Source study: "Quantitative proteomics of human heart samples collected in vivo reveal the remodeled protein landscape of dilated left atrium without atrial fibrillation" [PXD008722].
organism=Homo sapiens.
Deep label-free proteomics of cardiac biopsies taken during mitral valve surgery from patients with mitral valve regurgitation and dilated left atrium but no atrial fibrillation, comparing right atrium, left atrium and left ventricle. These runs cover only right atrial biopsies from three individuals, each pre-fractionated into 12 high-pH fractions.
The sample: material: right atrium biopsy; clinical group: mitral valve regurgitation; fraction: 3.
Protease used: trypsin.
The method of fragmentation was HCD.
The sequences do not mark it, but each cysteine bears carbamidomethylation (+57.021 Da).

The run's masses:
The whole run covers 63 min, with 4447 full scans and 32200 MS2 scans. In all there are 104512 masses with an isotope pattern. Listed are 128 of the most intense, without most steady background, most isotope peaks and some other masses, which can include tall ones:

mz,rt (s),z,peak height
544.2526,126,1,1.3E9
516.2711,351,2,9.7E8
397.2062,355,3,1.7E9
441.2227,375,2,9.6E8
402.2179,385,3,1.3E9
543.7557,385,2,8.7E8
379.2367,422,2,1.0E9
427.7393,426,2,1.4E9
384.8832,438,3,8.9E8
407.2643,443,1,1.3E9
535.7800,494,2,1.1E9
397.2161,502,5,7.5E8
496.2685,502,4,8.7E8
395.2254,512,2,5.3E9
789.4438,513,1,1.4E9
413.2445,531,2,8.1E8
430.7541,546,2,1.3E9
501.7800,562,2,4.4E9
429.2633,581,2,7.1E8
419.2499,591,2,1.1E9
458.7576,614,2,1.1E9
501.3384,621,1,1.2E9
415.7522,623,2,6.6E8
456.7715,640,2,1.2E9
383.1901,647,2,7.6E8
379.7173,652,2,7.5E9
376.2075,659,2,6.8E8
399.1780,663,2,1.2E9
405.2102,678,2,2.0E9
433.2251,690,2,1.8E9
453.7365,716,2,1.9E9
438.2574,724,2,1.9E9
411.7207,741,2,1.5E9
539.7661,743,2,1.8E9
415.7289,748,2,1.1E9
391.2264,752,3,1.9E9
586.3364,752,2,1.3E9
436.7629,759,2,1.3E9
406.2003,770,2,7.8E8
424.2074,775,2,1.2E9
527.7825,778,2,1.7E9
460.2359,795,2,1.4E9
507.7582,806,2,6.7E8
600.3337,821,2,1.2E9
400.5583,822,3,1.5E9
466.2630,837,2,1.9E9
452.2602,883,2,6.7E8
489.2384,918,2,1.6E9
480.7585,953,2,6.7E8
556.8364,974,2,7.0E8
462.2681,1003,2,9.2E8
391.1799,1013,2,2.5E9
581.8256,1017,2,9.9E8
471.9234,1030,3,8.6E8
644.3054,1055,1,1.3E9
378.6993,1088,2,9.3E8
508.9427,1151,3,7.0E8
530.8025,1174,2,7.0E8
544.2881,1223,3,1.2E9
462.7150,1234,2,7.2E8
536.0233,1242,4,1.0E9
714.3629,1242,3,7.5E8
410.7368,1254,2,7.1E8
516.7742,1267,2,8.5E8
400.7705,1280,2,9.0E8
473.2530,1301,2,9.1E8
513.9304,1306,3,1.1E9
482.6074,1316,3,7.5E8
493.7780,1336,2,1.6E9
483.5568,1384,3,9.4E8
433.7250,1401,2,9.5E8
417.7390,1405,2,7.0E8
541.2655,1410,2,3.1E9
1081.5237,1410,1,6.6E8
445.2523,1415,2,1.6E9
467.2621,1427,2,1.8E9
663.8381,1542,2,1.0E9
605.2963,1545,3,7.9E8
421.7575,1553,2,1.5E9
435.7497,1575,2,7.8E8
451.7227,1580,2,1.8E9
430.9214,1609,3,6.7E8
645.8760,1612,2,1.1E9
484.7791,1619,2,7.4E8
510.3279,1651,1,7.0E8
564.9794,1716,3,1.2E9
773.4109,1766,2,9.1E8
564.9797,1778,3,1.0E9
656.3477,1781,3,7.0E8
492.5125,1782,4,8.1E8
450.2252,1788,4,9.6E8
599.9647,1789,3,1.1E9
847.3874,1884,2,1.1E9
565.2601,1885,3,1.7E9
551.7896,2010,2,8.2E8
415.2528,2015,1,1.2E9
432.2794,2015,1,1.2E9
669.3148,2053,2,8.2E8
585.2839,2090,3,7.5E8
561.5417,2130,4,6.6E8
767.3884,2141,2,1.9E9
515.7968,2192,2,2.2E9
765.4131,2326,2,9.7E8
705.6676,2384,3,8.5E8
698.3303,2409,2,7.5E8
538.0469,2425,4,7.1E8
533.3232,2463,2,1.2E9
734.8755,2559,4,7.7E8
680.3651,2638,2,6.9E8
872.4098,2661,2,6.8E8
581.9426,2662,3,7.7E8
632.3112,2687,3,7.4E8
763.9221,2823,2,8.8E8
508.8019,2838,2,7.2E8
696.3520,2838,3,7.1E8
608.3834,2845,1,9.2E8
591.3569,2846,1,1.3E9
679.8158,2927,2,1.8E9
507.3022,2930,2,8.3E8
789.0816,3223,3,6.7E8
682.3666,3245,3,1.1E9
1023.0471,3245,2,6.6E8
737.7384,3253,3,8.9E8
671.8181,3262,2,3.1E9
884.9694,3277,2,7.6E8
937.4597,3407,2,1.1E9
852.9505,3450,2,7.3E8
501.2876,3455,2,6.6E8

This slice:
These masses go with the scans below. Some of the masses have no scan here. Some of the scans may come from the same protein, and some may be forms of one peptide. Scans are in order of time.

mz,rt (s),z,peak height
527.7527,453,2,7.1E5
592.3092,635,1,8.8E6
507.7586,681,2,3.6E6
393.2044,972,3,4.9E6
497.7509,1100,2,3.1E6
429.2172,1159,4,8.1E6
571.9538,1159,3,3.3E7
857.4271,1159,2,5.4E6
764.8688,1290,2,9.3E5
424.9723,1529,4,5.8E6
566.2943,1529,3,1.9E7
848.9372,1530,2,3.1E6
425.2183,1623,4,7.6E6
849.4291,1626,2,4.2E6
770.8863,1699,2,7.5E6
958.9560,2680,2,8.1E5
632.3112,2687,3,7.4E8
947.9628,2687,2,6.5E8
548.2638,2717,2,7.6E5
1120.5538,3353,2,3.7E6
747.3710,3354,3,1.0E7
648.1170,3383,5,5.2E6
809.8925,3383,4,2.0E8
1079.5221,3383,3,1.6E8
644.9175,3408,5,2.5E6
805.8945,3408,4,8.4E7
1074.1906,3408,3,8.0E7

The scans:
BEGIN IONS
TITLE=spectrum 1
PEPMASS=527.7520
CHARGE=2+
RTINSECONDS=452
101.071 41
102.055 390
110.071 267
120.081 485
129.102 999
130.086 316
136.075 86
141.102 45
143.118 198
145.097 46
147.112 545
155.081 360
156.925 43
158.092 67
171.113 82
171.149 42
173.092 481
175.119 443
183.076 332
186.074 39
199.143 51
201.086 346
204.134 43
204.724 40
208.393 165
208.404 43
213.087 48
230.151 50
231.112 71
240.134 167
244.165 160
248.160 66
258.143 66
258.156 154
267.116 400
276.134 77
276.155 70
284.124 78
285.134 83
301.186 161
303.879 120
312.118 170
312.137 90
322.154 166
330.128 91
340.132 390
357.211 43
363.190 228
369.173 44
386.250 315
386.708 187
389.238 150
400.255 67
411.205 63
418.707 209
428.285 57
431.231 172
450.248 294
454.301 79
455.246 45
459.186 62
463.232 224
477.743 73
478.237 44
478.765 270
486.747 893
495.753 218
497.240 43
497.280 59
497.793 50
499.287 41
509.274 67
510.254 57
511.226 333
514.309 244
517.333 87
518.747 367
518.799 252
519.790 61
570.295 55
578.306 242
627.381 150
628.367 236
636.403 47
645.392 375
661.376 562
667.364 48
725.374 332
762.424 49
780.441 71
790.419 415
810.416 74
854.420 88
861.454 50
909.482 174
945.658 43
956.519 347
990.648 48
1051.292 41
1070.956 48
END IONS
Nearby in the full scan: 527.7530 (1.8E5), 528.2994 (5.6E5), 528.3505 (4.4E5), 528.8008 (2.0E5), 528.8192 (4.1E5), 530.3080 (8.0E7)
Best hit: EAEFQKM[Oxidation]R
Match confidence: 99%
Protein: Myosin-6 (MYH6, P13533) (or a close relative)
Identified fragments: 101.071 is imm Q | 102.055 is a(1) | 120.081 is imm F | 158.092 is y(1)-17 | 173.092 is a(2) | 175.119 is y(1) | 183.076 is b(2)-18 | 201.086 is b(2) | 258.156 is y(2)-64 | 312.118 is b(3)-18 | 322.154 is y(2) | 330.128 is b(3) | 363.190 is y(5)(2+) | 386.250 is y(3)-64 | 418.707 is y(6)-18(2+) | 431.231 is y(7)-64(2+) | 450.248 is y(3) | 459.186 is b(4)-18 | 463.232 is y(7)(2+) | 495.753 is p-64(2+) | 514.309 is y(4)-64 | 518.747 is p-18(2+) | 578.306 is y(4) | 661.376 is y(5)-64 | 725.374 is y(5) | 790.419 is y(6)-64 | 854.420 is y(6) | 861.454 is y(7)-64

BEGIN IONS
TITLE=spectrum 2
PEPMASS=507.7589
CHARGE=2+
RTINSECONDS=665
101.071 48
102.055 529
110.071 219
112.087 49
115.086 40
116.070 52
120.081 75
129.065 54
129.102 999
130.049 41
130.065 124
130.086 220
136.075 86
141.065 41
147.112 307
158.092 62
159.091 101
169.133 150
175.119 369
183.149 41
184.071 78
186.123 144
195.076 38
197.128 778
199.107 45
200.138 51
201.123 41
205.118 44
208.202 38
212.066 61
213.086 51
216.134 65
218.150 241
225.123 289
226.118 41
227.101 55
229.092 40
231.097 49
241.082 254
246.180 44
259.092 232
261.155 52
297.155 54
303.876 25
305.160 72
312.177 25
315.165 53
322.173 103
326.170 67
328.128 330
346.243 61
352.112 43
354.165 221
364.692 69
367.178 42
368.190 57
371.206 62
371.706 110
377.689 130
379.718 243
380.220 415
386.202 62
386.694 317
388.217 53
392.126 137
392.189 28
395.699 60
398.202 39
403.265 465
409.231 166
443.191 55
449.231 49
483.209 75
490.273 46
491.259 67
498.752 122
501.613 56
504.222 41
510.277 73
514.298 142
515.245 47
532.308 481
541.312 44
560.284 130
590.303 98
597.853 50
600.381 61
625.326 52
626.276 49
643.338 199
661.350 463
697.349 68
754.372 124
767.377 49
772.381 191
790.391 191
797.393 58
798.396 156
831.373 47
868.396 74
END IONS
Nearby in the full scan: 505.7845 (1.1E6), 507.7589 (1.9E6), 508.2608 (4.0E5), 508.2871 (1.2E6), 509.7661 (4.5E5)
Best hit: [Gln->pyro-Glu]-QLEEEGKAK
Match confidence: 99%
Protein: Myosin-6 (MYH6, P13533)
Identified fragments: 101.071 is imm Q | 102.055 is imm E | 129.102 is y(1)-18 | 130.086 is y(1)-17 | 147.112 is y(1) | 197.128 is a(2) | 200.138 is y(2)-18 | 201.123 is y(2)-17 | 218.150 is y(2) | 225.123 is b(2) | 297.155 is internal EGK-18 | 315.165 is internal EGK | 322.173 is y(6)-18(2+) | 326.170 is a(3) | 346.243 is y(3) | 354.165 is b(3) | 386.202 is internal EGKA | 386.694 is y(7)-18(2+) | 395.699 is y(7)(2+) | 403.265 is y(4) | 483.209 is b(4) | 498.752 is p-18(2+) | 514.298 is y(5)-18 | 532.308 is y(5) | 643.338 is y(6)-18 | 661.350 is y(6) | 772.381 is y(7)-18 | 790.391 is y(7) | 868.396 is b(8)

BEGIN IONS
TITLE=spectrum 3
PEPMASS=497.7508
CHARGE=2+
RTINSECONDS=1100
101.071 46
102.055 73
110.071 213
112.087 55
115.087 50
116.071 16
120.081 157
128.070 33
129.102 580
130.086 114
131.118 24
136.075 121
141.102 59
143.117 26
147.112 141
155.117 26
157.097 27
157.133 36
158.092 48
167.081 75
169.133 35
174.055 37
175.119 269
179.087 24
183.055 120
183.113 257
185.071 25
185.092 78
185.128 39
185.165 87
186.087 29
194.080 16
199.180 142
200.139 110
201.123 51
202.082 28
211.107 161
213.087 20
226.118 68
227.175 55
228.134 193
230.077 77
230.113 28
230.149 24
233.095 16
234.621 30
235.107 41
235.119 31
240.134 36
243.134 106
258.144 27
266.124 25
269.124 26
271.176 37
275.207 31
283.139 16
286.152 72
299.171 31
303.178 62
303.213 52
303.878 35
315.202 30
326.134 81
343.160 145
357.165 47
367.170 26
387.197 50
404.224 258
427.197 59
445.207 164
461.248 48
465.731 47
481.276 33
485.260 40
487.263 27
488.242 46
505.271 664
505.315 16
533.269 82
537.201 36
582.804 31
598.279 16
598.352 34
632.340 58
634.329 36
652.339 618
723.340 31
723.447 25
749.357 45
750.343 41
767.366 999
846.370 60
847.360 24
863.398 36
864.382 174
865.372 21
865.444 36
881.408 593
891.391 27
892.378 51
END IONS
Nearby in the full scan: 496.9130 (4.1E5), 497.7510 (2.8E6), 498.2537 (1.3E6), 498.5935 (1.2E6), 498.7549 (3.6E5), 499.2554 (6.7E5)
Best hit: LNDFTTQR
Match confidence: 99%
Protein: Myosin-6 (MYH6, P13533)
Identified fragments: 101.071 is imm Q | 112.087 is imm R-17 | 120.081 is imm F | 158.092 is y(1)-17 | 175.119 is y(1) | 200.139 is a(2) | 202.082 is internal ND-28 | 211.107 is b(2)-17 | 228.134 is b(2) | 230.077 is internal ND | 230.113 is internal TQ | 286.152 is y(2)-17 | 303.178 is y(2) | 326.134 is b(3)-17 | 343.160 is b(3) | 387.197 is y(3)-17 | 404.224 is y(3) | 487.263 is y(4)-18 | 488.242 is y(4)-17 | 505.271 is y(4) | 634.329 is y(5)-18 | 652.339 is y(5) | 749.357 is y(6)-18 | 750.343 is y(6)-17 | 767.366 is y(6) | 863.398 is y(7)-18 | 864.382 is y(7)-17 | 881.408 is y(7)

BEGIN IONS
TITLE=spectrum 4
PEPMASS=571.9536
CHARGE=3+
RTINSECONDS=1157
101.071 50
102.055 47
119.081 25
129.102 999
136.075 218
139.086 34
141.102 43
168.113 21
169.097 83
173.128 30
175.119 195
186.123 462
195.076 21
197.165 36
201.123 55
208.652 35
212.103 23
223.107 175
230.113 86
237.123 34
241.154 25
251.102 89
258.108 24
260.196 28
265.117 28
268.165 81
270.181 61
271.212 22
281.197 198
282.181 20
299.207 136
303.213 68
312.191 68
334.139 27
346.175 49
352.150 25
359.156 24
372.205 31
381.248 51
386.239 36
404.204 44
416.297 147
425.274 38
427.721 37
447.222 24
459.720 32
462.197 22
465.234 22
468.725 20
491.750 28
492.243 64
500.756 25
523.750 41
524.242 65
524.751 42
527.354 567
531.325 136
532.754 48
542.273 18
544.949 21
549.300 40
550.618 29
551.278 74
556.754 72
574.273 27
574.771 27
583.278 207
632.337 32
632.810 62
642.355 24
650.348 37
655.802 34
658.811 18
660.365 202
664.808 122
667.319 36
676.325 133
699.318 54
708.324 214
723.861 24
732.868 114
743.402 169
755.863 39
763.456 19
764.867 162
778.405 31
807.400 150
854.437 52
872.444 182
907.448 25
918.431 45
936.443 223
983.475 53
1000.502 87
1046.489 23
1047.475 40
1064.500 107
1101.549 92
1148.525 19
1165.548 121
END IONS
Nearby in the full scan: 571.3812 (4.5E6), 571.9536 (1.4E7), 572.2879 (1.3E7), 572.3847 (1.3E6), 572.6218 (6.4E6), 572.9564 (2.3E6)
Best hit: GKLSYTQQ[Deamidated]M[Oxidation]EDLKR
Match confidence: 99%
Protein: Myosin-6 (MYH6, P13533)
Identified fragments: 101.071 is imm Q | 102.055 is imm E | 136.075 is imm Y | 141.102 is b(3)-18(2+) | 168.113 is b(2)-18 | 169.097 is b(2)-17 | 173.128 is internal LS-28 | 175.119 is y(1) | 186.123 is b(2) | 201.123 is internal LS | 208.652 is y(3)(2+) | 212.103 is internal TQ-18 | 223.107 is internal SY-28 | 230.113 is internal TQ | 237.123 is internal YT-28 | 251.102 is internal SY | 258.108 is internal QQ[Deamidated] | 265.117 is internal YT | 271.212 is a(3) | 281.197 is b(3)-18 | 282.181 is b(3)-17 | 299.207 is b(3) | 303.213 is y(2) | 334.139 is internal SYT-18 | 352.150 is internal SYT | 359.156 is internal TQQ[Deamidated] | 372.205 is y(6)-64(2+) | 386.239 is b(4) | 404.204 is y(6)(2+) | 416.297 is y(3) | 459.720 is y(7)-18(2+) | 465.234 is internal LSYT | 468.725 is y(7)(2+) | 500.756 is y(8)-64(2+) | 523.750 is y(8)-18(2+) | 524.242 is y(8)-17(2+) | 531.325 is y(4) | 532.754 is y(8)(2+) | 549.300 is b(5) | 550.618 is p-64(3+) | 551.278 is y(9)-64(2+) | 574.273 is y(9)-18(2+) | 574.771 is y(9)-18(2+)+i | 583.278 is y(9)(2+) | 632.337 is b(6)-18 | 632.810 is y(10)-64(2+) | 642.355 is y(5)-18 | 650.348 is b(6) | 655.802 is y(10)-18(2+) | 660.365 is y(5) | 664.808 is y(10)(2+) | 676.325 is y(11)-64(2+) | 699.318 is y(11)-18(2+) | 708.324 is y(11)(2+) | 732.868 is y(12)-64(2+) | 743.402 is y(6)-64 | 755.863 is y(12)-18(2+) | 764.867 is y(12)(2+) | 778.405 is b(7) | 807.400 is y(6) | 872.444 is y(7)-64 | 907.448 is b(8) | 918.431 is y(7)-18 | 936.443 is y(7) | 1000.502 is y(8)-64 | 1046.489 is y(8)-18 | 1047.475 is y(8)-17 | 1064.500 is y(8) | 1101.549 is y(9)-64 | 1148.525 is y(9)-17 | 1165.548 is y(9)

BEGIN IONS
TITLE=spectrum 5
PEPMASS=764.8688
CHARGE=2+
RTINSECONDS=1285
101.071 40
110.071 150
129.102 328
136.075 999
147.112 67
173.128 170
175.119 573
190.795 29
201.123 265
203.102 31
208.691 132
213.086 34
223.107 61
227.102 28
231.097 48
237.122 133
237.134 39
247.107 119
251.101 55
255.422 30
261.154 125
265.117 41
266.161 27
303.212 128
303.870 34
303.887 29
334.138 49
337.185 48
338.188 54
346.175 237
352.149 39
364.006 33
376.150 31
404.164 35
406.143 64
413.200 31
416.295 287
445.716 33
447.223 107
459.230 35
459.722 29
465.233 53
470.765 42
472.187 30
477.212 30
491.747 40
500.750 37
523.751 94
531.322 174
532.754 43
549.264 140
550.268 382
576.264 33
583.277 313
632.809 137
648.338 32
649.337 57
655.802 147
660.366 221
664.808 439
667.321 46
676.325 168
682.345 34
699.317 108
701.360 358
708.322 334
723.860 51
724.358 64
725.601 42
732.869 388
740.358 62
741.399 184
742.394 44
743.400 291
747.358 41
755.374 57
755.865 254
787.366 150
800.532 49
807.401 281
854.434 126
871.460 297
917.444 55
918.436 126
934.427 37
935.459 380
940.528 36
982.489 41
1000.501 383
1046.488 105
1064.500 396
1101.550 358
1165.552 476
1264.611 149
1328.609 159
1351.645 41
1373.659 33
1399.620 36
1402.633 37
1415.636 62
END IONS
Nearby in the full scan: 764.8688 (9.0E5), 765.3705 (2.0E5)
Compared with scan 4, this peptide measures about 185.12 Da lighter. Shared peaks include scan 4's y(5), y(6), y(8), y(8)(2+), y(9), y(9)(2+), y(10)(2+) and y(11)(2+). Moved by the same mass: that scan's b(4) to 201.123 (b(2) here), b(6) to 465.233 (b(4) here).
Best hit: LSYTQ[Deamidated]QM[Oxidation]EDLKR
Match confidence: 99%
Protein: Myosin-6 (MYH6, P13533)
Identified fragments: 101.071 is imm Q | 136.075 is imm Y | 173.128 is a(2) | 175.119 is y(1) | 201.123 is b(2) | 203.102 is internal TQ[Deamidated]-28 | 213.086 is internal TQ[Deamidated]-18 | 223.107 is internal SY-28 | 231.097 is internal TQ[Deamidated] | 237.122 is internal YT-28 | 247.107 is internal YT-18 | 251.101 is internal SY | 265.117 is internal YT | 303.212 is y(2) | 334.138 is internal SYT-18 | 346.175 is b(3)-18 | 352.149 is internal SYT | 416.295 is y(3) | 447.223 is b(4)-18 | 459.230 is y(7)-18(2+) | 459.722 is y(7)-17(2+) | 465.233 is b(4) | 523.751 is y(8)-18(2+) | 531.322 is y(4) | 532.754 is y(8)(2+) | 576.264 is b(5)-18 | 583.277 is y(9)(2+) | 632.809 is y(10)-64(2+) | 655.802 is y(10)-18(2+) | 660.366 is y(5) | 664.808 is y(10)(2+) | 676.325 is y(11)-64(2+) | 699.317 is y(11)-18(2+) | 708.322 is y(11)(2+) | 732.869 is p-64(2+) | 743.400 is y(6)-64 | 755.865 is p-18(2+) | 807.401 is y(6) | 871.460 is y(7)-64 | 917.444 is y(7)-18 | 918.436 is y(7)-17 | 935.459 is y(7) | 1000.501 is y(8)-64 | 1046.488 is y(8)-18 | 1064.500 is y(8) | 1101.550 is y(9)-64 | 1165.552 is y(9) | 1264.611 is y(10)-64 | 1328.609 is y(10) | 1351.645 is y(11)-64 | 1415.636 is y(11)

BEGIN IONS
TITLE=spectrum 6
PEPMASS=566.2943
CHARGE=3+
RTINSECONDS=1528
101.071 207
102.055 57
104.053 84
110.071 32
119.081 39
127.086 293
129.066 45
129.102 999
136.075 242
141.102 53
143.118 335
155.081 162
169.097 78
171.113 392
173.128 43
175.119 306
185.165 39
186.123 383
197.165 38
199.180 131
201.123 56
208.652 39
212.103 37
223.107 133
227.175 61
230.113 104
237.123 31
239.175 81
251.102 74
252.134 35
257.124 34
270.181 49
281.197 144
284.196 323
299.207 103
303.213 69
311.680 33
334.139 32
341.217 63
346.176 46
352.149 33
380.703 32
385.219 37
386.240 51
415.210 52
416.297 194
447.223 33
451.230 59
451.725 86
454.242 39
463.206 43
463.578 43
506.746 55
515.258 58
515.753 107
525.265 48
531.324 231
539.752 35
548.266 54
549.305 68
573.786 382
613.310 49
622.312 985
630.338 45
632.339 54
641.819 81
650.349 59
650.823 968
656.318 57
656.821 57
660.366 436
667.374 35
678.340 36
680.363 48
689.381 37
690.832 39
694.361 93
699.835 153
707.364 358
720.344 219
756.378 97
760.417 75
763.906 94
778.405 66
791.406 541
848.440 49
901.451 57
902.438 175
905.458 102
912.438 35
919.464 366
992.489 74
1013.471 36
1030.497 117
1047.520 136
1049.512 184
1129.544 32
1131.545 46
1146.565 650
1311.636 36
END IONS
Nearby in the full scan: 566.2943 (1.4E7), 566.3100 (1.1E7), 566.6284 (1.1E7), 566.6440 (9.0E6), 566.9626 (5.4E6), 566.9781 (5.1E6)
Relative to scan 4, this peptide measures about 16.98 Da lighter. Shared peaks include that scan's b(6), b(7), y(1), y(2), y(3), y(3)(2+), y(4) and y(5). Moved by the same mass, divided by the ion's charge: scan 4's y(7) to 919.464, y(8) to 1047.520, y(10)(2+) to 656.318, y(11)(2+) to 699.835, y(12)(2+) to 756.378.
Best hit: GKLSYTQQMEDLKR
Match confidence: 99%
Protein: Myosin-6 (MYH6, P13533)
Identified fragments: 101.071 is imm Q | 102.055 is imm E | 104.053 is imm M | 136.075 is imm Y | 141.102 is b(3)-18(2+) | 169.097 is b(2)-17 | 175.119 is y(1) | 186.123 is b(2) | 208.652 is y(3)(2+) | 281.197 is b(3)-18 | 299.207 is b(3) | 303.213 is y(2) | 334.139 is internal SYT-18 | 352.149 is internal SYT | 380.703 is b(7)-18(2+) | 386.240 is b(4) | 416.297 is y(3) | 451.230 is y(7)-18(2+) | 451.725 is y(7)-17(2+) | 515.258 is y(8)-18(2+) | 515.753 is y(8)-17(2+) | 531.324 is y(4) | 549.305 is b(5) | 632.339 is b(6)-18 | 650.349 is b(6) | 656.318 is y(10)(2+) | 656.821 is y(10)(2+)+i | 660.366 is y(5) | 690.832 is y(11)-18(2+) | 699.835 is y(11)(2+) | 756.378 is y(12)(2+) | 778.405 is b(7) | 791.406 is y(6) | 901.451 is y(7)-18 | 902.438 is y(7)-17 | 919.464 is y(7) | 1030.497 is y(8)-17 | 1047.520 is y(8) | 1131.545 is y(9)-17 | 1311.636 is y(10)
Probable co-eluting peptide: AVILGPPGSGKGTVCQR/3 at m/z 566.31, with 171.113 is b(2) | 284.196 is b(3) | 463.206 is y(3) | 720.344 is y(6) | 848.440 is y(7) | 905.458 is y(8) | 992.489 is y(9) | 1049.512 is y(10) | 1146.565 is y(11)

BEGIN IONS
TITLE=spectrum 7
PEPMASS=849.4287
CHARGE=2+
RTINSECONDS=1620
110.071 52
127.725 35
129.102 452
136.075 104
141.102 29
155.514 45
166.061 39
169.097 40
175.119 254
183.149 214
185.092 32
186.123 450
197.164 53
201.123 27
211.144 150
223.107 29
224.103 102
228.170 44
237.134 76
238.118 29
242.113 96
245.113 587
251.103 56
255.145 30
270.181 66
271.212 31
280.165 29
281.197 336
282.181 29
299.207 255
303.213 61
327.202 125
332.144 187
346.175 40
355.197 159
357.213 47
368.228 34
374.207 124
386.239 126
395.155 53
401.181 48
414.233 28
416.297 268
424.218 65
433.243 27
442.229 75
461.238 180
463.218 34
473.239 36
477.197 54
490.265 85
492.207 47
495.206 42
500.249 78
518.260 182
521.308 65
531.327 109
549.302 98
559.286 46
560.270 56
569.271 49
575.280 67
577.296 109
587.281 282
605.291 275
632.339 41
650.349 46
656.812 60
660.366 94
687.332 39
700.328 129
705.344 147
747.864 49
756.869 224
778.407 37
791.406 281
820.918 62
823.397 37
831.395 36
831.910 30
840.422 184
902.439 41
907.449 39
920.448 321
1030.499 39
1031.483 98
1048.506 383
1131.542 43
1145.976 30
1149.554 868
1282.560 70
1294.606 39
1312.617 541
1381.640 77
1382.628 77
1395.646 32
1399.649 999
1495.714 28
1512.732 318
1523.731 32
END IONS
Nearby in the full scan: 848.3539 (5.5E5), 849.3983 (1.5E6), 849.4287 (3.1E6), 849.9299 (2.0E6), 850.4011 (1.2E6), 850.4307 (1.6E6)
Compared with scan 6, this peptide measures about 0.98 Da heavier. Recurring here: scan 6's b(6), b(7), y(1), y(2), y(3), y(4), y(5) and y(6). Shifted by that mass, divided by the ion's charge: that scan's y(7) to 920.448, y(8) to 1048.506, y(10) to 1312.617, y(10)(2+) to 656.812, y(11)(2+) to 700.328.
Best hit: GKLSYTQQ[Deamidated]MEDLKR
Match confidence: 99%
Protein: Myosin-6 (MYH6, P13533)
Identified fragments: 136.075 is imm Y | 169.097 is b(2)-17 | 175.119 is y(1) | 186.123 is b(2) | 201.123 is internal LS | 223.107 is internal SY-28 | 251.103 is internal SY | 271.212 is a(3) | 281.197 is b(3)-18 | 282.181 is b(3)-17 | 299.207 is b(3) | 303.213 is y(2) | 357.213 is internal DLK | 368.228 is b(4)-18 | 386.239 is b(4) | 416.297 is y(3) | 521.308 is a(5) | 531.327 is y(4) | 549.302 is b(5) | 575.280 is y(9)(2+) | 632.339 is b(6)-18 | 650.349 is b(6) | 656.812 is y(10)(2+) | 660.366 is y(5) | 700.328 is y(11)(2+) | 747.864 is y(12)-18(2+) | 756.869 is y(12)(2+) | 778.407 is b(7) | 791.406 is y(6) | 820.918 is y(13)(2+) | 840.422 is p-18(2+) | 902.439 is y(7)-18 | 907.449 is b(8) | 920.448 is y(7) | 1030.499 is y(8)-18 | 1031.483 is y(8)-17 | 1048.506 is y(8) | 1131.542 is y(9)-18 | 1149.554 is y(9) | 1282.560 is b(11) | 1294.606 is y(10)-18 | 1312.617 is y(10) | 1381.640 is y(11)-18 | 1382.628 is y(11)-17 | 1395.646 is b(12) | 1399.649 is y(11) | 1495.714 is y(12)-17 | 1512.732 is y(12) | 1523.731 is b(13)

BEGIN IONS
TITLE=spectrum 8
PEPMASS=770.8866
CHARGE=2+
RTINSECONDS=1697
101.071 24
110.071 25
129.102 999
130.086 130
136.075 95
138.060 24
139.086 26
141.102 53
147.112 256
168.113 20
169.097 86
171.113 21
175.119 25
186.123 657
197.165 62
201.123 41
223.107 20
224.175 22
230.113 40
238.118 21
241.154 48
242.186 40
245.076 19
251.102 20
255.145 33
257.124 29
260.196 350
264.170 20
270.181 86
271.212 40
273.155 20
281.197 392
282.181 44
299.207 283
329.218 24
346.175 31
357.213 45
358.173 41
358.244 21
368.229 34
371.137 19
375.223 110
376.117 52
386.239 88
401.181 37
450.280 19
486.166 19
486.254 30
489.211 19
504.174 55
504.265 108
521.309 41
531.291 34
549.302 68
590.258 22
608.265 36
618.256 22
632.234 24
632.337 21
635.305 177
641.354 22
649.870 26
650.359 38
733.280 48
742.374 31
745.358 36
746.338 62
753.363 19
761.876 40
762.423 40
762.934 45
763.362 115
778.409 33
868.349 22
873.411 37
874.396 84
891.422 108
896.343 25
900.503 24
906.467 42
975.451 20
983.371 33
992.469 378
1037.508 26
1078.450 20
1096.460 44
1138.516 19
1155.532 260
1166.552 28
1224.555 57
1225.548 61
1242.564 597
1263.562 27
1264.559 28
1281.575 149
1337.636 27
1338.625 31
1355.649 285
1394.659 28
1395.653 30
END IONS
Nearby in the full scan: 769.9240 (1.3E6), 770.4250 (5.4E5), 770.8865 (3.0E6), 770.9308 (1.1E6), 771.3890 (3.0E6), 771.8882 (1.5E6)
Compared with scan 6, the neutral mass is about 156.10 Da lighter. Shared peaks include that scan's b(2), b(3), b(4), b(5) and b(7). Shifted by that mass: that scan's y(2) to 147.112 (y(1) here), y(3) to 260.196 (y(2) here), y(4) to 375.223 (y(3) here), y(5) to 504.265 (y(4) here), y(6) to 635.305 (y(5) here).
Best hit: GKLSYTQQMEDLK
Match confidence: 99%
Protein: Myosin-6 (MYH6, P13533)
Identified fragments: 101.071 is imm Q | 129.102 is y(1)-18 | 130.086 is y(1)-17 | 136.075 is imm Y | 147.112 is y(1) | 168.113 is b(2)-18 | 169.097 is b(2)-17 | 186.123 is b(2) | 201.123 is internal LS | 223.107 is internal SY-28 | 230.113 is internal TQ | 242.186 is y(2)-18 | 245.076 is internal ED | 251.102 is internal SY | 257.124 is internal QQ | 260.196 is y(2) | 271.212 is a(3) | 281.197 is b(3)-18 | 282.181 is b(3)-17 | 299.207 is b(3) | 329.218 is internal KLS | 357.213 is y(3)-18 | 358.173 is internal TQQ | 358.244 is a(4) | 368.229 is b(4)-18 | 375.223 is y(3) | 376.117 is internal MED | 386.239 is b(4) | 486.254 is y(4)-18 | 489.211 is internal TQQM | 504.174 is internal QMED | 504.265 is y(4) | 521.309 is a(5) | 531.291 is b(5)-18 | 549.302 is b(5) | 632.337 is b(6)-18 | 635.305 is y(5) | 742.374 is y(12)(2+) | 745.358 is y(6)-18 | 746.338 is y(6)-17 | 761.876 is p-18(2+) | 763.362 is y(6) | 778.409 is b(7) | 873.411 is y(7)-18 | 874.396 is y(7)-17 | 891.422 is y(7) | 906.467 is b(8) | 975.451 is y(8)-17 | 992.469 is y(8) | 1037.508 is b(9) | 1138.516 is y(9)-17 | 1155.532 is y(9) | 1166.552 is b(10) | 1224.555 is y(10)-18 | 1225.548 is y(10)-17 | 1242.564 is y(10) | 1263.562 is b(11)-18 | 1264.559 is b(11)-17 | 1281.575 is b(11) | 1337.636 is y(11)-18 | 1338.625 is y(11)-17 | 1355.649 is y(11) | 1394.659 is b(12) | 1395.653 is b(12)+i

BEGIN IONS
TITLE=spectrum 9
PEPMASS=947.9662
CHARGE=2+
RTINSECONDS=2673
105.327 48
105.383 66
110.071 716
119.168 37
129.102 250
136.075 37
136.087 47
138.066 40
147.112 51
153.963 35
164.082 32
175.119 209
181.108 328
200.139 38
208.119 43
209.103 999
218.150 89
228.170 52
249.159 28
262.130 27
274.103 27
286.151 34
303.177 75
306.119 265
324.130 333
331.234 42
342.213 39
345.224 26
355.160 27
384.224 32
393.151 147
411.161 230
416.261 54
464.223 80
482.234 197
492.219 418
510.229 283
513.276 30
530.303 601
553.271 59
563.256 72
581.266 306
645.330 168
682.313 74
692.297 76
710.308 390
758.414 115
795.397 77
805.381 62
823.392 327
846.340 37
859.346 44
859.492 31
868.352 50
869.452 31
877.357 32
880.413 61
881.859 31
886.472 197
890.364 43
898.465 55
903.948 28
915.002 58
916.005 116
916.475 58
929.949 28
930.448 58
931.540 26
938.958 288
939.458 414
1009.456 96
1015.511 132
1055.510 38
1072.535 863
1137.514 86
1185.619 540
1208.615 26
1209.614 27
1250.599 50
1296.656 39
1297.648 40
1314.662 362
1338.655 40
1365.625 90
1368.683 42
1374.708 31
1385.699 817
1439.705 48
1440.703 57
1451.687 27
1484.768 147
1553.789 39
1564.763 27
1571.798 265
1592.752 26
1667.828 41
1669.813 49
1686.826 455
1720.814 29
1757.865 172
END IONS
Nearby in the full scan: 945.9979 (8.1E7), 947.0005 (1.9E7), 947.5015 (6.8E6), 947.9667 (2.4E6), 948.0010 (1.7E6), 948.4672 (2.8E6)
Best hit: HADSVAELGEQIDNLQR
Match confidence: 99%
Protein: Myosin-6 (MYH6, P13533) (or a close relative)
Identified fragments: 110.071 is imm H | 175.119 is y(1) | 181.108 is a(2) | 209.103 is b(2) | 274.103 is internal ADS | 286.151 is y(2)-17 | 303.177 is y(2) | 306.119 is b(3)-18 | 324.130 is b(3) | 393.151 is b(4)-18 | 411.161 is b(4) | 416.261 is y(3) | 482.234 is a(5) | 492.219 is b(5)-18 | 510.229 is b(5) | 513.276 is y(4)-17 | 530.303 is y(4) | 553.271 is a(6) | 563.256 is b(6)-18 | 581.266 is b(6) | 645.330 is y(5) | 682.313 is a(7) | 692.297 is b(7)-18 | 710.308 is b(7) | 758.414 is y(6) | 795.397 is a(8) | 805.381 is b(8)-18 | 823.392 is b(8) | 869.452 is y(7)-17 | 880.413 is b(9) | 886.472 is y(7) | 938.958 is p-18(2+) | 939.458 is p-17(2+) | 1009.456 is b(10) | 1015.511 is y(8) | 1055.510 is y(9)-17 | 1072.535 is y(9) | 1137.514 is b(11) | 1185.619 is y(10) | 1250.599 is b(12) | 1296.656 is y(11)-18 | 1314.662 is y(11) | 1365.625 is b(13) | 1368.683 is y(12)-17 | 1385.699 is y(12) | 1484.768 is y(13) | 1553.789 is y(14)-18 | 1564.763 is a(15) | 1571.798 is y(14) | 1592.752 is b(15) | 1669.813 is y(15)-17 | 1686.826 is y(15) | 1720.814 is b(16) | 1757.865 is y(16)

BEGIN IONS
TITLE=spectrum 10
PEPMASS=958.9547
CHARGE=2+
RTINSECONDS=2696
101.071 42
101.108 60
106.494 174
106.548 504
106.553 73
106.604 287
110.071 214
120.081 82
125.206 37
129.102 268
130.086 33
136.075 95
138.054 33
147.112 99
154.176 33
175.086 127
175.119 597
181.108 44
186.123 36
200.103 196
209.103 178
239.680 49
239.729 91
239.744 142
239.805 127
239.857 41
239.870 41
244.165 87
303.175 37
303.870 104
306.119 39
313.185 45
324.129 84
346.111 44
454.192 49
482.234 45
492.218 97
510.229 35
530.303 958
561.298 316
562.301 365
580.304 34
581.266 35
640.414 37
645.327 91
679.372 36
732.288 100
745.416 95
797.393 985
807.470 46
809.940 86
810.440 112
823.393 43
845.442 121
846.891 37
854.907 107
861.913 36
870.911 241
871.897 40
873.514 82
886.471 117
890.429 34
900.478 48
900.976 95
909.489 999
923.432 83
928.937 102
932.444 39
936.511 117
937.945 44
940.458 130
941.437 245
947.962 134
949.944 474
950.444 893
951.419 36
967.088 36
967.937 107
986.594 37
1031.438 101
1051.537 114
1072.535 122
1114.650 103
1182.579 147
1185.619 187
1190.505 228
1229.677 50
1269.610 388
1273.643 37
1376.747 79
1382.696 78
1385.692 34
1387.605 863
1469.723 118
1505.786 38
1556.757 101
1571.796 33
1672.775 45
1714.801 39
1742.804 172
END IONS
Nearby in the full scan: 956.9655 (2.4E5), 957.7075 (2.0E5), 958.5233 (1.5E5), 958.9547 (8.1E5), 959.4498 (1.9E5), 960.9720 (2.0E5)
Compared with scan 9, this peptide measures about 21.98 Da heavier. The peaks in common include that scan's y(2), y(4), y(5), y(7), y(9), y(10), y(12) and y(14). Shifted by that mass: that scan's b(3) to 346.111, b(7) to 732.288, b(10) to 1031.438, b(13) to 1387.605, b(16) to 1742.804.
Best hit: HADSVAELGEQIDNLQR and a sodium ion in place of a proton (+21.982 Da), position not fixed by the fragments
Match confidence: 90%
Protein: Myosin-6 (MYH6, P13533) (or a close relative)
Identified fragments: 101.071 is imm Q | 110.071 is imm H | 175.119 is y(1) | 181.108 is a(2) | 209.103 is b(2) | 303.175 is y(2) | 346.111 is b(3) | 530.303 is y(4) | 645.327 is y(5) | 732.288 is b(7) | 854.907 is y(15)(2+) | 871.897 is b(16)(2+) | 886.471 is y(7) | 890.429 is y(16)(2+) | 949.944 is p-18(2+) | 950.444 is p-17(2+) | 1031.438 is b(10) | 1072.535 is y(9) | 1185.619 is y(10) | 1385.692 is y(12) | 1387.605 is b(13) | 1571.796 is y(14) | 1714.801 is a(16) | 1742.804 is b(16)

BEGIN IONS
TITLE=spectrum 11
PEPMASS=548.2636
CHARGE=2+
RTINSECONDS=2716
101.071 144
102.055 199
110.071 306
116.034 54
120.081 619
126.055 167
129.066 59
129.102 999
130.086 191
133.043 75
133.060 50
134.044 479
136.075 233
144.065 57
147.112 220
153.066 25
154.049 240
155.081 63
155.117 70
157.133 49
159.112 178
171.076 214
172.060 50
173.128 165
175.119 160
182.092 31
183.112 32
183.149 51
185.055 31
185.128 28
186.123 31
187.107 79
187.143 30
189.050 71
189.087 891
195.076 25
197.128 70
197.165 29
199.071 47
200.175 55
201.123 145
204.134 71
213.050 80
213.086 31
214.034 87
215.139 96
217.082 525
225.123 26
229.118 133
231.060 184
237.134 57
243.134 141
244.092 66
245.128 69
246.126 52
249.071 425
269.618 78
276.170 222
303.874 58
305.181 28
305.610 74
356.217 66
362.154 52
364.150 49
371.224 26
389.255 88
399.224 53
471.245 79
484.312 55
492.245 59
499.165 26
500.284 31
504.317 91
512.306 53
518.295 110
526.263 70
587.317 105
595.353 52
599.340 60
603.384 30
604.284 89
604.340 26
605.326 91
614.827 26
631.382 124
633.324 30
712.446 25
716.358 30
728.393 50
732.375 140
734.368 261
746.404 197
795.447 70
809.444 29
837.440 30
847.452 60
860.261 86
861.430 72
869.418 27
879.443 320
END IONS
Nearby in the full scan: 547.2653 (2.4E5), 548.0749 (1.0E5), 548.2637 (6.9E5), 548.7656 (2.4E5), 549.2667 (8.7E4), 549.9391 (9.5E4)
Best hit: SEFKLEIDD
Match confidence: 50%
Other candidates: SEFKLELDD - 50%
Protein: Myosin-6 (MYH6, P13533) (or a close relative)
Identified fragments under the best match: 102.055 is imm E | 116.034 is y(1)-18 | 120.081 is imm F | 134.044 is y(1) | 189.087 is a(2) | 199.071 is b(2)-18 | 217.082 is b(2) | 231.060 is y(2)-18 | 249.071 is y(2) | 356.217 is internal LEI | 362.154 is y(3) | 364.150 is b(3) | 389.255 is internal FKL | 471.245 is internal LEID | 484.312 is internal KLEI | 492.245 is b(4) | 518.295 is internal EFKL | 587.317 is b(5)-18 | 604.284 is y(5) | 605.326 is b(5) | 716.358 is b(6)-18 | 732.375 is y(6) | 734.368 is b(6) | 847.452 is b(7) | 861.430 is y(7)-18 | 879.443 is y(7)

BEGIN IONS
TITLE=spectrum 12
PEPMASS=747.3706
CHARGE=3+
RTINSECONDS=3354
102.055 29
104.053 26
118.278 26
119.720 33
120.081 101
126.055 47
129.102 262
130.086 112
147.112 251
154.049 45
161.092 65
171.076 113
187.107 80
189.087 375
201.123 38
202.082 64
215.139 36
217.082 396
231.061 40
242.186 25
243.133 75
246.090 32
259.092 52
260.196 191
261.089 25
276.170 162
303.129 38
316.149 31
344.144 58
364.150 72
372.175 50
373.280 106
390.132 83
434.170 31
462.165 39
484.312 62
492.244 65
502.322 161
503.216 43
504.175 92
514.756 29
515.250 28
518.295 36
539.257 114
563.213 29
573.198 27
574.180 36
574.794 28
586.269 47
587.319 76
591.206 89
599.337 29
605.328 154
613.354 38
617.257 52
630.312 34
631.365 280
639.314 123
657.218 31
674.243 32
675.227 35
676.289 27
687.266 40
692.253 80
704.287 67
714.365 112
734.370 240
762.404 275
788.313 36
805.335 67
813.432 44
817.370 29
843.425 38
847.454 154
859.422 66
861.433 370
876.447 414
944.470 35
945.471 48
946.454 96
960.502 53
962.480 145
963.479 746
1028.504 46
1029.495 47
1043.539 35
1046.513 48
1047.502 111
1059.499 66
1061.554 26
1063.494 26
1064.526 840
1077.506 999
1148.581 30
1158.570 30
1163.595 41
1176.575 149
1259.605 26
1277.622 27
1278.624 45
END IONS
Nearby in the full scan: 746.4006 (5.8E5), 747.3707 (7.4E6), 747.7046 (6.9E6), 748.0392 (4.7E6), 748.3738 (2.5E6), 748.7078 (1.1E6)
Best hit: SEFKLELDDVTSNMEQ[Deamidated]IIK
Match confidence: 99%
Protein: Myosin-6 (MYH6, P13533) (or a close relative)
Identified fragments: 102.055 is imm E | 104.053 is imm M | 120.081 is imm F | 129.102 is y(1)-18 | 130.086 is y(1)-17 | 147.112 is y(1) | 189.087 is a(2) | 201.123 is internal VT | 202.082 is internal SN | 215.139 is internal LE-28 | 217.082 is b(2) | 231.061 is internal DD | 242.186 is y(2)-18 | 243.133 is internal LE | 246.090 is internal NM | 259.092 is internal EQ[Deamidated] | 260.196 is y(2) | 261.089 is internal ME | 276.170 is internal FK | 303.129 is internal TSN | 316.149 is internal DVT | 344.144 is internal LDD | 364.150 is b(3) | 372.175 is internal EQ[Deamidated]I | 373.280 is y(3) | 390.132 is internal MEQ[Deamidated] | 434.170 is internal TSNM | 462.165 is internal SNME | 484.312 is y(4)-18 | 492.244 is b(4) | 502.322 is y(4) | 503.216 is internal MEQ[Deamidated]I | 504.175 is internal NMEQ[Deamidated] | 518.295 is internal EFKL | 539.257 is b(9)(2+) | 587.319 is b(5)-18 | 605.328 is b(5) | 613.354 is y(5)-18 | 630.312 is b(11)-18(2+) | 631.365 is y(5) | 639.314 is b(11)(2+) | 734.370 is b(6) | 762.404 is y(6) | 847.454 is b(7) | 859.422 is y(7)-17 | 876.447 is y(7) | 944.470 is b(8)-18 | 946.454 is y(8)-17 | 962.480 is b(8) | 963.479 is y(8) | 1046.513 is y(9)-18 | 1047.502 is b(18)(2+) | 1059.499 is b(9)-18 | 1064.526 is y(9) | 1077.506 is b(9) | 1148.581 is a(10) | 1158.570 is b(10)-18 | 1163.595 is y(10) | 1176.575 is b(10) | 1259.605 is b(11)-18 | 1277.622 is b(11) | 1278.624 is y(11)

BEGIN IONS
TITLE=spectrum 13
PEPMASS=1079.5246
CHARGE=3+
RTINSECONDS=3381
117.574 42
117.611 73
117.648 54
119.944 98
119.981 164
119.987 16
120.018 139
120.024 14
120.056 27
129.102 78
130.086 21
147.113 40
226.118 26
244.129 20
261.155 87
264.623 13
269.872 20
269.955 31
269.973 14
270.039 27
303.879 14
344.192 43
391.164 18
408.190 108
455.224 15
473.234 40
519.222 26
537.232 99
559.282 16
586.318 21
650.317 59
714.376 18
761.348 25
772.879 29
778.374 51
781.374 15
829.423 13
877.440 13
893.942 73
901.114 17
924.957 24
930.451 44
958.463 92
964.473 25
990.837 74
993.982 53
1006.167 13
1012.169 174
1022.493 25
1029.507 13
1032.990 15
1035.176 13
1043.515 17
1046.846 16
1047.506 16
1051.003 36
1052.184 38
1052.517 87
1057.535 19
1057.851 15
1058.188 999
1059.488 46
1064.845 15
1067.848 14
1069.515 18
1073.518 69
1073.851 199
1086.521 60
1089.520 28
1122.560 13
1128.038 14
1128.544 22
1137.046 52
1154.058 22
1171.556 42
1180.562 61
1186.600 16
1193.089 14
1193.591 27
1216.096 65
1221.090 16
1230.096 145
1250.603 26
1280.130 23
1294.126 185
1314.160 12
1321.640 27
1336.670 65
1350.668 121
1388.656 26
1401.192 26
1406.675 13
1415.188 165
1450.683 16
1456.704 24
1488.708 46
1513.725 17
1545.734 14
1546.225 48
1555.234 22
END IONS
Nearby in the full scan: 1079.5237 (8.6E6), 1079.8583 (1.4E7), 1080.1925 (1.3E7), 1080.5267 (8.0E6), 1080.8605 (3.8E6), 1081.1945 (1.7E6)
Best hit: SDLSRELEEISERLEEAGGATSVQIEM[Oxidation]NK
Match confidence: 99%
Protein: Myosin-6 (MYH6, P13533) (or a close relative)
Identified fragments: 129.102 is y(1)-18 | 130.086 is y(1)-17 | 147.113 is y(1) | 244.129 is y(2)-17 | 261.155 is y(2) | 344.192 is y(3)-64 | 391.164 is y(3)-17 | 408.190 is y(3) | 473.234 is y(4)-64 | 519.222 is y(4)-18 | 537.232 is y(4) | 559.282 is b(5) | 586.318 is y(5)-64 | 650.317 is y(5) | 714.376 is y(6)-64 | 761.348 is y(6)-17 | 772.879 is b(13)(2+) | 778.374 is y(6) | 829.423 is b(14)(2+) | 877.440 is y(7) | 893.942 is b(15)(2+) | 924.957 is y(17)(2+) | 930.451 is b(8) | 958.463 is b(16)(2+) | 964.473 is y(8) | 993.982 is b(17)(2+) | 1012.169 is y(27)(3+) | 1022.493 is b(18)(2+) | 1032.990 is y(19)(2+) | 1047.506 is y(9)-18 | 1051.003 is b(19)(2+) | 1058.188 is p-64(3+) | 1059.488 is b(9) | 1073.518 is p-18(3+) | 1073.851 is p-17(3+) | 1086.521 is b(20)(2+) | 1128.038 is b(21)-18(2+) | 1128.544 is b(21)-18(2+)+i | 1137.046 is b(21)(2+) | 1154.058 is y(21)(2+) | 1171.556 is b(22)-18(2+) | 1180.562 is b(22)(2+) | 1186.600 is y(12)-64 | 1193.591 is y(11) | 1221.090 is b(23)-18(2+) | 1230.096 is b(23)(2+) | 1250.603 is y(12) | 1294.126 is b(24)(2+) | 1321.640 is y(13) | 1350.668 is b(25)(2+) | 1388.656 is b(12) | 1406.675 is b(26)-17(2+) | 1415.188 is b(26)(2+) | 1450.683 is y(14) | 1488.708 is b(27)(2+) | 1545.734 is b(28)(2+) | 1546.225 is b(28)(2+)+i

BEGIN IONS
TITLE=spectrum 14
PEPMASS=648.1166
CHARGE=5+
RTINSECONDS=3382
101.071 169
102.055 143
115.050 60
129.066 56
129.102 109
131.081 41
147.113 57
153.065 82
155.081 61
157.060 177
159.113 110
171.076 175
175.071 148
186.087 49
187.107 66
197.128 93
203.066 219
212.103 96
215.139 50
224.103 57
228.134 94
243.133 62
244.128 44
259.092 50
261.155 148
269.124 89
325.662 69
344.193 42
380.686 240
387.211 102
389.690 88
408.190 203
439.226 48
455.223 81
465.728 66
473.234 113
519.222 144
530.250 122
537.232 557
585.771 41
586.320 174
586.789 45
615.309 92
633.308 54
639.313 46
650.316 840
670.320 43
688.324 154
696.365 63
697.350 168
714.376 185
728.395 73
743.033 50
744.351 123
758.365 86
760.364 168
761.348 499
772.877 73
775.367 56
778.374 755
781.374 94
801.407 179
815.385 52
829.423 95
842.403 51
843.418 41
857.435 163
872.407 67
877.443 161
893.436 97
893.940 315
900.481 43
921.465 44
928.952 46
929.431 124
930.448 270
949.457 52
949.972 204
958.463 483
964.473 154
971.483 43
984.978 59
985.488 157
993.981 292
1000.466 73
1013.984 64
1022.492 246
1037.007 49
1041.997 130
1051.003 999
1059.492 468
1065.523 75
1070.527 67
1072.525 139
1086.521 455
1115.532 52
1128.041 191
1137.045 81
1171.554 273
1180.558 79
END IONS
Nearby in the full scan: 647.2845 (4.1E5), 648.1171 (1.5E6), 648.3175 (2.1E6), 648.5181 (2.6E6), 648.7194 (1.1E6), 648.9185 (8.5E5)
The same neutral mass as scan 13, at another charge and at about the same time. The peaks in common include scan 13's y(1), y(2), y(3), y(4), y(5), y(6), y(7) and y(8).
Best hit: SDLSRELEEISERLEEAGGATSVQIEM[Oxidation]NK
Match confidence: 99%
Protein: Myosin-6 (MYH6, P13533) (or a close relative)
Identified fragments: 101.071 is imm Q | 102.055 is imm E | 115.050 is internal GG | 129.066 is internal AG | 129.102 is y(1)-18 | 131.081 is y(2)(2+) | 147.113 is y(1) | 159.113 is internal SV-28 | 175.071 is a(2) | 186.087 is internal AGG | 187.107 is internal SV | 203.066 is b(2) | 215.139 is internal EL-28 | 228.134 is internal VQ | 243.133 is internal EL | 244.128 is y(2)-17 | 259.092 is internal EE | 261.155 is y(2) | 325.662 is y(5)(2+) | 344.193 is y(3)-64 | 380.686 is y(6)-18(2+) | 389.690 is y(6)(2+) | 408.190 is y(3) | 439.226 is y(7)(2+) | 465.728 is b(8)(2+) | 473.234 is y(4)-64 | 519.222 is y(4)-18 | 530.250 is b(9)(2+) | 537.232 is y(4) | 586.320 is y(5)-64 | 586.789 is b(10)(2+) | 639.313 is b(16)(3+) | 650.316 is y(5) | 670.320 is b(6)-18 | 688.324 is b(6) | 714.376 is y(6)-64 | 758.365 is b(21)(3+) | 760.364 is y(6)-18 | 761.348 is y(6)-17 | 772.877 is b(13)(2+) | 778.374 is y(6) | 801.407 is b(7) | 829.423 is b(14)(2+) | 877.443 is y(7) | 893.436 is y(24)(3+) | 893.940 is b(15)(2+) | 900.481 is y(8)-64 | 930.448 is b(8) | 949.457 is b(16)-18(2+) | 958.463 is b(16)(2+) | 964.473 is y(8) | 984.978 is b(17)-18(2+) | 993.981 is b(17)(2+) | 1013.984 is b(18)-17(2+) | 1022.492 is b(18)(2+) | 1041.997 is b(19)-18(2+) | 1051.003 is b(19)(2+) | 1059.492 is b(9) | 1065.523 is y(9) | 1086.521 is b(20)(2+) | 1128.041 is b(21)-18(2+) | 1137.045 is b(21)(2+) | 1171.554 is b(22)-18(2+) | 1180.558 is b(22)(2+)

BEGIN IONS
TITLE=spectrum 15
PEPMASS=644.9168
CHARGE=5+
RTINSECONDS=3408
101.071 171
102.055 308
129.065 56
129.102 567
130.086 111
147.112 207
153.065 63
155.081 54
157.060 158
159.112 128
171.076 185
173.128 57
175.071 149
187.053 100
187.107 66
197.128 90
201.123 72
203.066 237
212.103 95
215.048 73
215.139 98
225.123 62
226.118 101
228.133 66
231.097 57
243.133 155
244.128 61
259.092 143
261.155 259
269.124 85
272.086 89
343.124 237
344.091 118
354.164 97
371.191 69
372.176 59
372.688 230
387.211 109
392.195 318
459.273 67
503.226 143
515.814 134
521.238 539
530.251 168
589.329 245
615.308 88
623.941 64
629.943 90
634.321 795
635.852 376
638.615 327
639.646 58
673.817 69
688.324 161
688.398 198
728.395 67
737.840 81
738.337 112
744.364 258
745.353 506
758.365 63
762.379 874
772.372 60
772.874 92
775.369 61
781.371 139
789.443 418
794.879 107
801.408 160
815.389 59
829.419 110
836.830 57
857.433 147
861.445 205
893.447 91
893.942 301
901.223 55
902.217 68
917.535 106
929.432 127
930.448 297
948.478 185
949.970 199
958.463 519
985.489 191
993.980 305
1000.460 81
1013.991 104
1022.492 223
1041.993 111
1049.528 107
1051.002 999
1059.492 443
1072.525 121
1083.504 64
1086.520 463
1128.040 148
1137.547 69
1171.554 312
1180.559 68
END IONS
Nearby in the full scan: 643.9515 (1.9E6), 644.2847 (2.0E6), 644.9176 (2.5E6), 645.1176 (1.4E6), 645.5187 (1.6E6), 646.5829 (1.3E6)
Relative to scan 14, this peptide measures about 16.00 Da lighter. The peaks in common include that scan's b(17)(2+), b(18)(2+), b(19)(2+), b(20)(2+), b(21)(3+), b(22)(2+), y(1) and y(2). Shifted by that mass: scan 14's y(3) to 392.195, y(4) to 521.238, y(5) to 634.321, y(6) to 762.379, y(7) to 861.445.
Best hit: SDLSRELEEISERLEEAGGATSVQIEMNK
Match confidence: 99%
Protein: Myosin-6 (MYH6, P13533) (or a close relative)
Identified fragments: 101.071 is imm Q | 102.055 is imm E | 129.065 is internal AG | 129.102 is y(1)-18 | 130.086 is y(1)-17 | 147.112 is y(1) | 159.112 is internal SV-28 | 173.128 is internal LS-28 | 175.071 is a(2) | 187.107 is internal SV | 201.123 is internal LS | 203.066 is b(2) | 215.139 is internal EL-28 | 225.123 is internal EL-18 | 228.133 is internal VQ | 231.097 is internal EE-28 | 243.133 is internal EL | 244.128 is y(2)-17 | 259.092 is internal EE | 261.155 is y(2) | 354.164 is internal ELE-18 | 371.191 is internal QIE | 372.176 is internal ELE | 372.688 is y(6)-18(2+) | 392.195 is y(3) | 503.226 is y(4)-18 | 521.238 is y(4) | 530.251 is b(9)(2+) | 634.321 is y(5) | 688.324 is b(6) | 744.364 is y(6)-18 | 745.353 is y(6)-17 | 758.365 is b(21)(3+) | 762.379 is y(6) | 772.874 is b(13)(2+) | 801.408 is b(7) | 829.419 is b(14)(2+) | 861.445 is y(7) | 893.942 is b(15)(2+) | 930.448 is b(8) | 948.478 is y(8) | 958.463 is b(16)(2+) | 993.980 is b(17)(2+) | 1022.492 is b(18)(2+) | 1041.993 is b(19)-18(2+) | 1049.528 is y(9) | 1051.002 is b(19)(2+) | 1059.492 is b(9) | 1072.525 is y(20)-18(2+) | 1086.520 is b(20)(2+) | 1128.040 is b(21)-18(2+) | 1137.547 is y(21)-17(2+) | 1171.554 is b(22)-18(2+) | 1180.559 is b(22)(2+)

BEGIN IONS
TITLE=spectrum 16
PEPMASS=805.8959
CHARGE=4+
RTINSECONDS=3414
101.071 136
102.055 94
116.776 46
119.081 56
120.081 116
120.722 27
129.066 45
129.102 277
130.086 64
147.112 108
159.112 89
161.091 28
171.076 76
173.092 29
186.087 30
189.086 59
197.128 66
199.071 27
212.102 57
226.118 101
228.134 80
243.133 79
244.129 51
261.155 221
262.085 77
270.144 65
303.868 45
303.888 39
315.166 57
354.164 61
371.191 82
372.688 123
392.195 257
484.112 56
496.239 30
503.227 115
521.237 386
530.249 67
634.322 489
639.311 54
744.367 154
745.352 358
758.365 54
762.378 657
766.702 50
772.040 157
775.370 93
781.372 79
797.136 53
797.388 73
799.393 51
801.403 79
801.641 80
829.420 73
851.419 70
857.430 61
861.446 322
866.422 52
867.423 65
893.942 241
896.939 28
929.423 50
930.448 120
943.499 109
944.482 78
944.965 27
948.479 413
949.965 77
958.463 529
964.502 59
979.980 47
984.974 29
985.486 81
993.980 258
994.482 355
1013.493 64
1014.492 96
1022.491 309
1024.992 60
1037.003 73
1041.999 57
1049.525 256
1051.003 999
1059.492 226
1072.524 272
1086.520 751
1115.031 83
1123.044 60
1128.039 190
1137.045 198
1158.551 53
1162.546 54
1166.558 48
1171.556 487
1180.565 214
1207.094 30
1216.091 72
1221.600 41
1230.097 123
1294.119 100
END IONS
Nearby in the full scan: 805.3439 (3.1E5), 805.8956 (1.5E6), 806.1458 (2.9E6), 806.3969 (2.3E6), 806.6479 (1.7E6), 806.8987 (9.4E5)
The same neutral mass as scan 15, in a different charge state and at about the same time. Shared peaks include scan 15's y(2), y(3), y(4), y(5), y(6), y(7), y(8) and y(9).
Best hit: SDLSRELEEISERLEEAGGATSVQIEMNK
Match confidence: 99%
Protein: Myosin-6 (MYH6, P13533) (or a close relative)
Identified fragments: 101.071 is imm Q | 102.055 is imm E | 129.066 is internal AG | 129.102 is y(1)-18 | 130.086 is y(1)-17 | 147.112 is y(1) | 161.091 is internal TS-28 | 171.076 is internal TS-18 | 173.092 is internal AT | 186.087 is internal AGG | 189.086 is internal TS | 228.134 is internal VQ | 243.133 is internal EL | 244.129 is y(2)-17 | 261.155 is y(2) | 315.166 is internal SVQ | 371.191 is internal QIE | 372.688 is y(6)-18(2+) | 392.195 is y(3) | 503.227 is y(4)-18 | 521.237 is y(4) | 530.249 is b(9)(2+) | 634.322 is y(5) | 639.311 is b(16)(3+) | 744.367 is y(6)-18 | 745.352 is y(6)-17 | 758.365 is b(21)(3+) | 762.378 is y(6) | 801.403 is b(7) | 801.641 is p-17(4+) | 829.420 is b(14)(2+) | 861.446 is y(7) | 893.942 is b(15)(2+) | 930.448 is b(8) | 948.479 is y(8) | 958.463 is b(16)(2+) | 984.974 is b(17)-18(2+) | 993.980 is b(17)(2+) | 994.482 is b(17)(2+)+i | 1013.493 is b(18)-18(2+) | 1022.491 is b(18)(2+) | 1024.992 is y(19)(2+) | 1041.999 is b(19)-18(2+) | 1049.525 is y(9) | 1051.003 is b(19)(2+) | 1059.492 is b(9) | 1072.524 is y(20)-18(2+) | 1086.520 is b(20)(2+) | 1128.039 is b(21)-18(2+) | 1137.045 is b(21)(2+) | 1171.556 is b(22)-18(2+) | 1180.565 is b(22)(2+) | 1230.097 is b(23)(2+) | 1294.119 is b(24)(2+)

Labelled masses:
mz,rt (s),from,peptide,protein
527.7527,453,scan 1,EAEFQKM[Oxidation]R,MYH6 (or a close relative)
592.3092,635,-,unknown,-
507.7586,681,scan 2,[Gln->pyro-Glu]-QLEEEGKAK,MYH6
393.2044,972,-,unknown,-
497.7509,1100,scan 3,LNDFTTQR,MYH6
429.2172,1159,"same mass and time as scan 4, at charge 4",GKLSYTQQ[Deamidated]M[Oxidation]EDLKR,MYH6
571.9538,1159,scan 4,GKLSYTQQ[Deamidated]M[Oxidation]EDLKR,MYH6
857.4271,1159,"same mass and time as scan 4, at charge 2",GKLSYTQQ[Deamidated]M[Oxidation]EDLKR,MYH6
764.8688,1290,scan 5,LSYTQ[Deamidated]QM[Oxidation]EDLKR,MYH6
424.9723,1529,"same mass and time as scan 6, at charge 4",GKLSYTQQMEDLKR,MYH6
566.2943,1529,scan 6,GKLSYTQQMEDLKR,MYH6
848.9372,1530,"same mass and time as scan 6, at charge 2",GKLSYTQQMEDLKR,MYH6
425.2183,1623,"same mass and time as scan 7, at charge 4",GKLSYTQQ[Deamidated]MEDLKR,MYH6
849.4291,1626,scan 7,GKLSYTQQ[Deamidated]MEDLKR,MYH6
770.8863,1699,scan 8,GKLSYTQQMEDLK,MYH6
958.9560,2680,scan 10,"HADSVAELGEQIDNLQR plus a sodium ion in place of a proton (+21.982 Da), site not determined",MYH6 (or a close relative)
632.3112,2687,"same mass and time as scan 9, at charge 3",HADSVAELGEQIDNLQR,MYH6 (or a close relative)
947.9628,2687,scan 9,HADSVAELGEQIDNLQR,MYH6 (or a close relative)
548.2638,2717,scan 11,SEFKLEIDD (I or L uncertain),MYH6 (or a close relative)
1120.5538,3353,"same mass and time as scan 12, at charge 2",SEFKLELDDVTSNMEQ[Deamidated]IIK,MYH6 (or a close relative)
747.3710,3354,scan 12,SEFKLELDDVTSNMEQ[Deamidated]IIK,MYH6 (or a close relative)
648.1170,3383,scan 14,SDLSRELEEISERLEEAGGATSVQIEM[Oxidation]NK,MYH6 (or a close relative)
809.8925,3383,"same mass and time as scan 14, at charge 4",SDLSRELEEISERLEEAGGATSVQIEM[Oxidation]NK,MYH6 (or a close relative)
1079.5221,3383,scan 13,SDLSRELEEISERLEEAGGATSVQIEM[Oxidation]NK,MYH6 (or a close relative)
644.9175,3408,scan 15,SDLSRELEEISERLEEAGGATSVQIEMNK,MYH6 (or a close relative)
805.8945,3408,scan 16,SDLSRELEEISERLEEAGGATSVQIEMNK,MYH6 (or a close relative)
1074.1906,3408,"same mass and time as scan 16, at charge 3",SDLSRELEEISERLEEAGGATSVQIEMNK,MYH6 (or a close relative)

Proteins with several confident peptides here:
- Scans 1, 2, 3, 4, 5, 6, 7, 8, 9, 10, 11, 12, 13, 14, 15 and 16: 10 peptides of Myosin-6 (MYH6, P13533). These scans cover residues 1139-1167, 1170-1177, 1198-1214, 1224-1242, 1272-1279 and 1306-1328 of its 1939 residues. 5 of the peptides could also come from a close relative.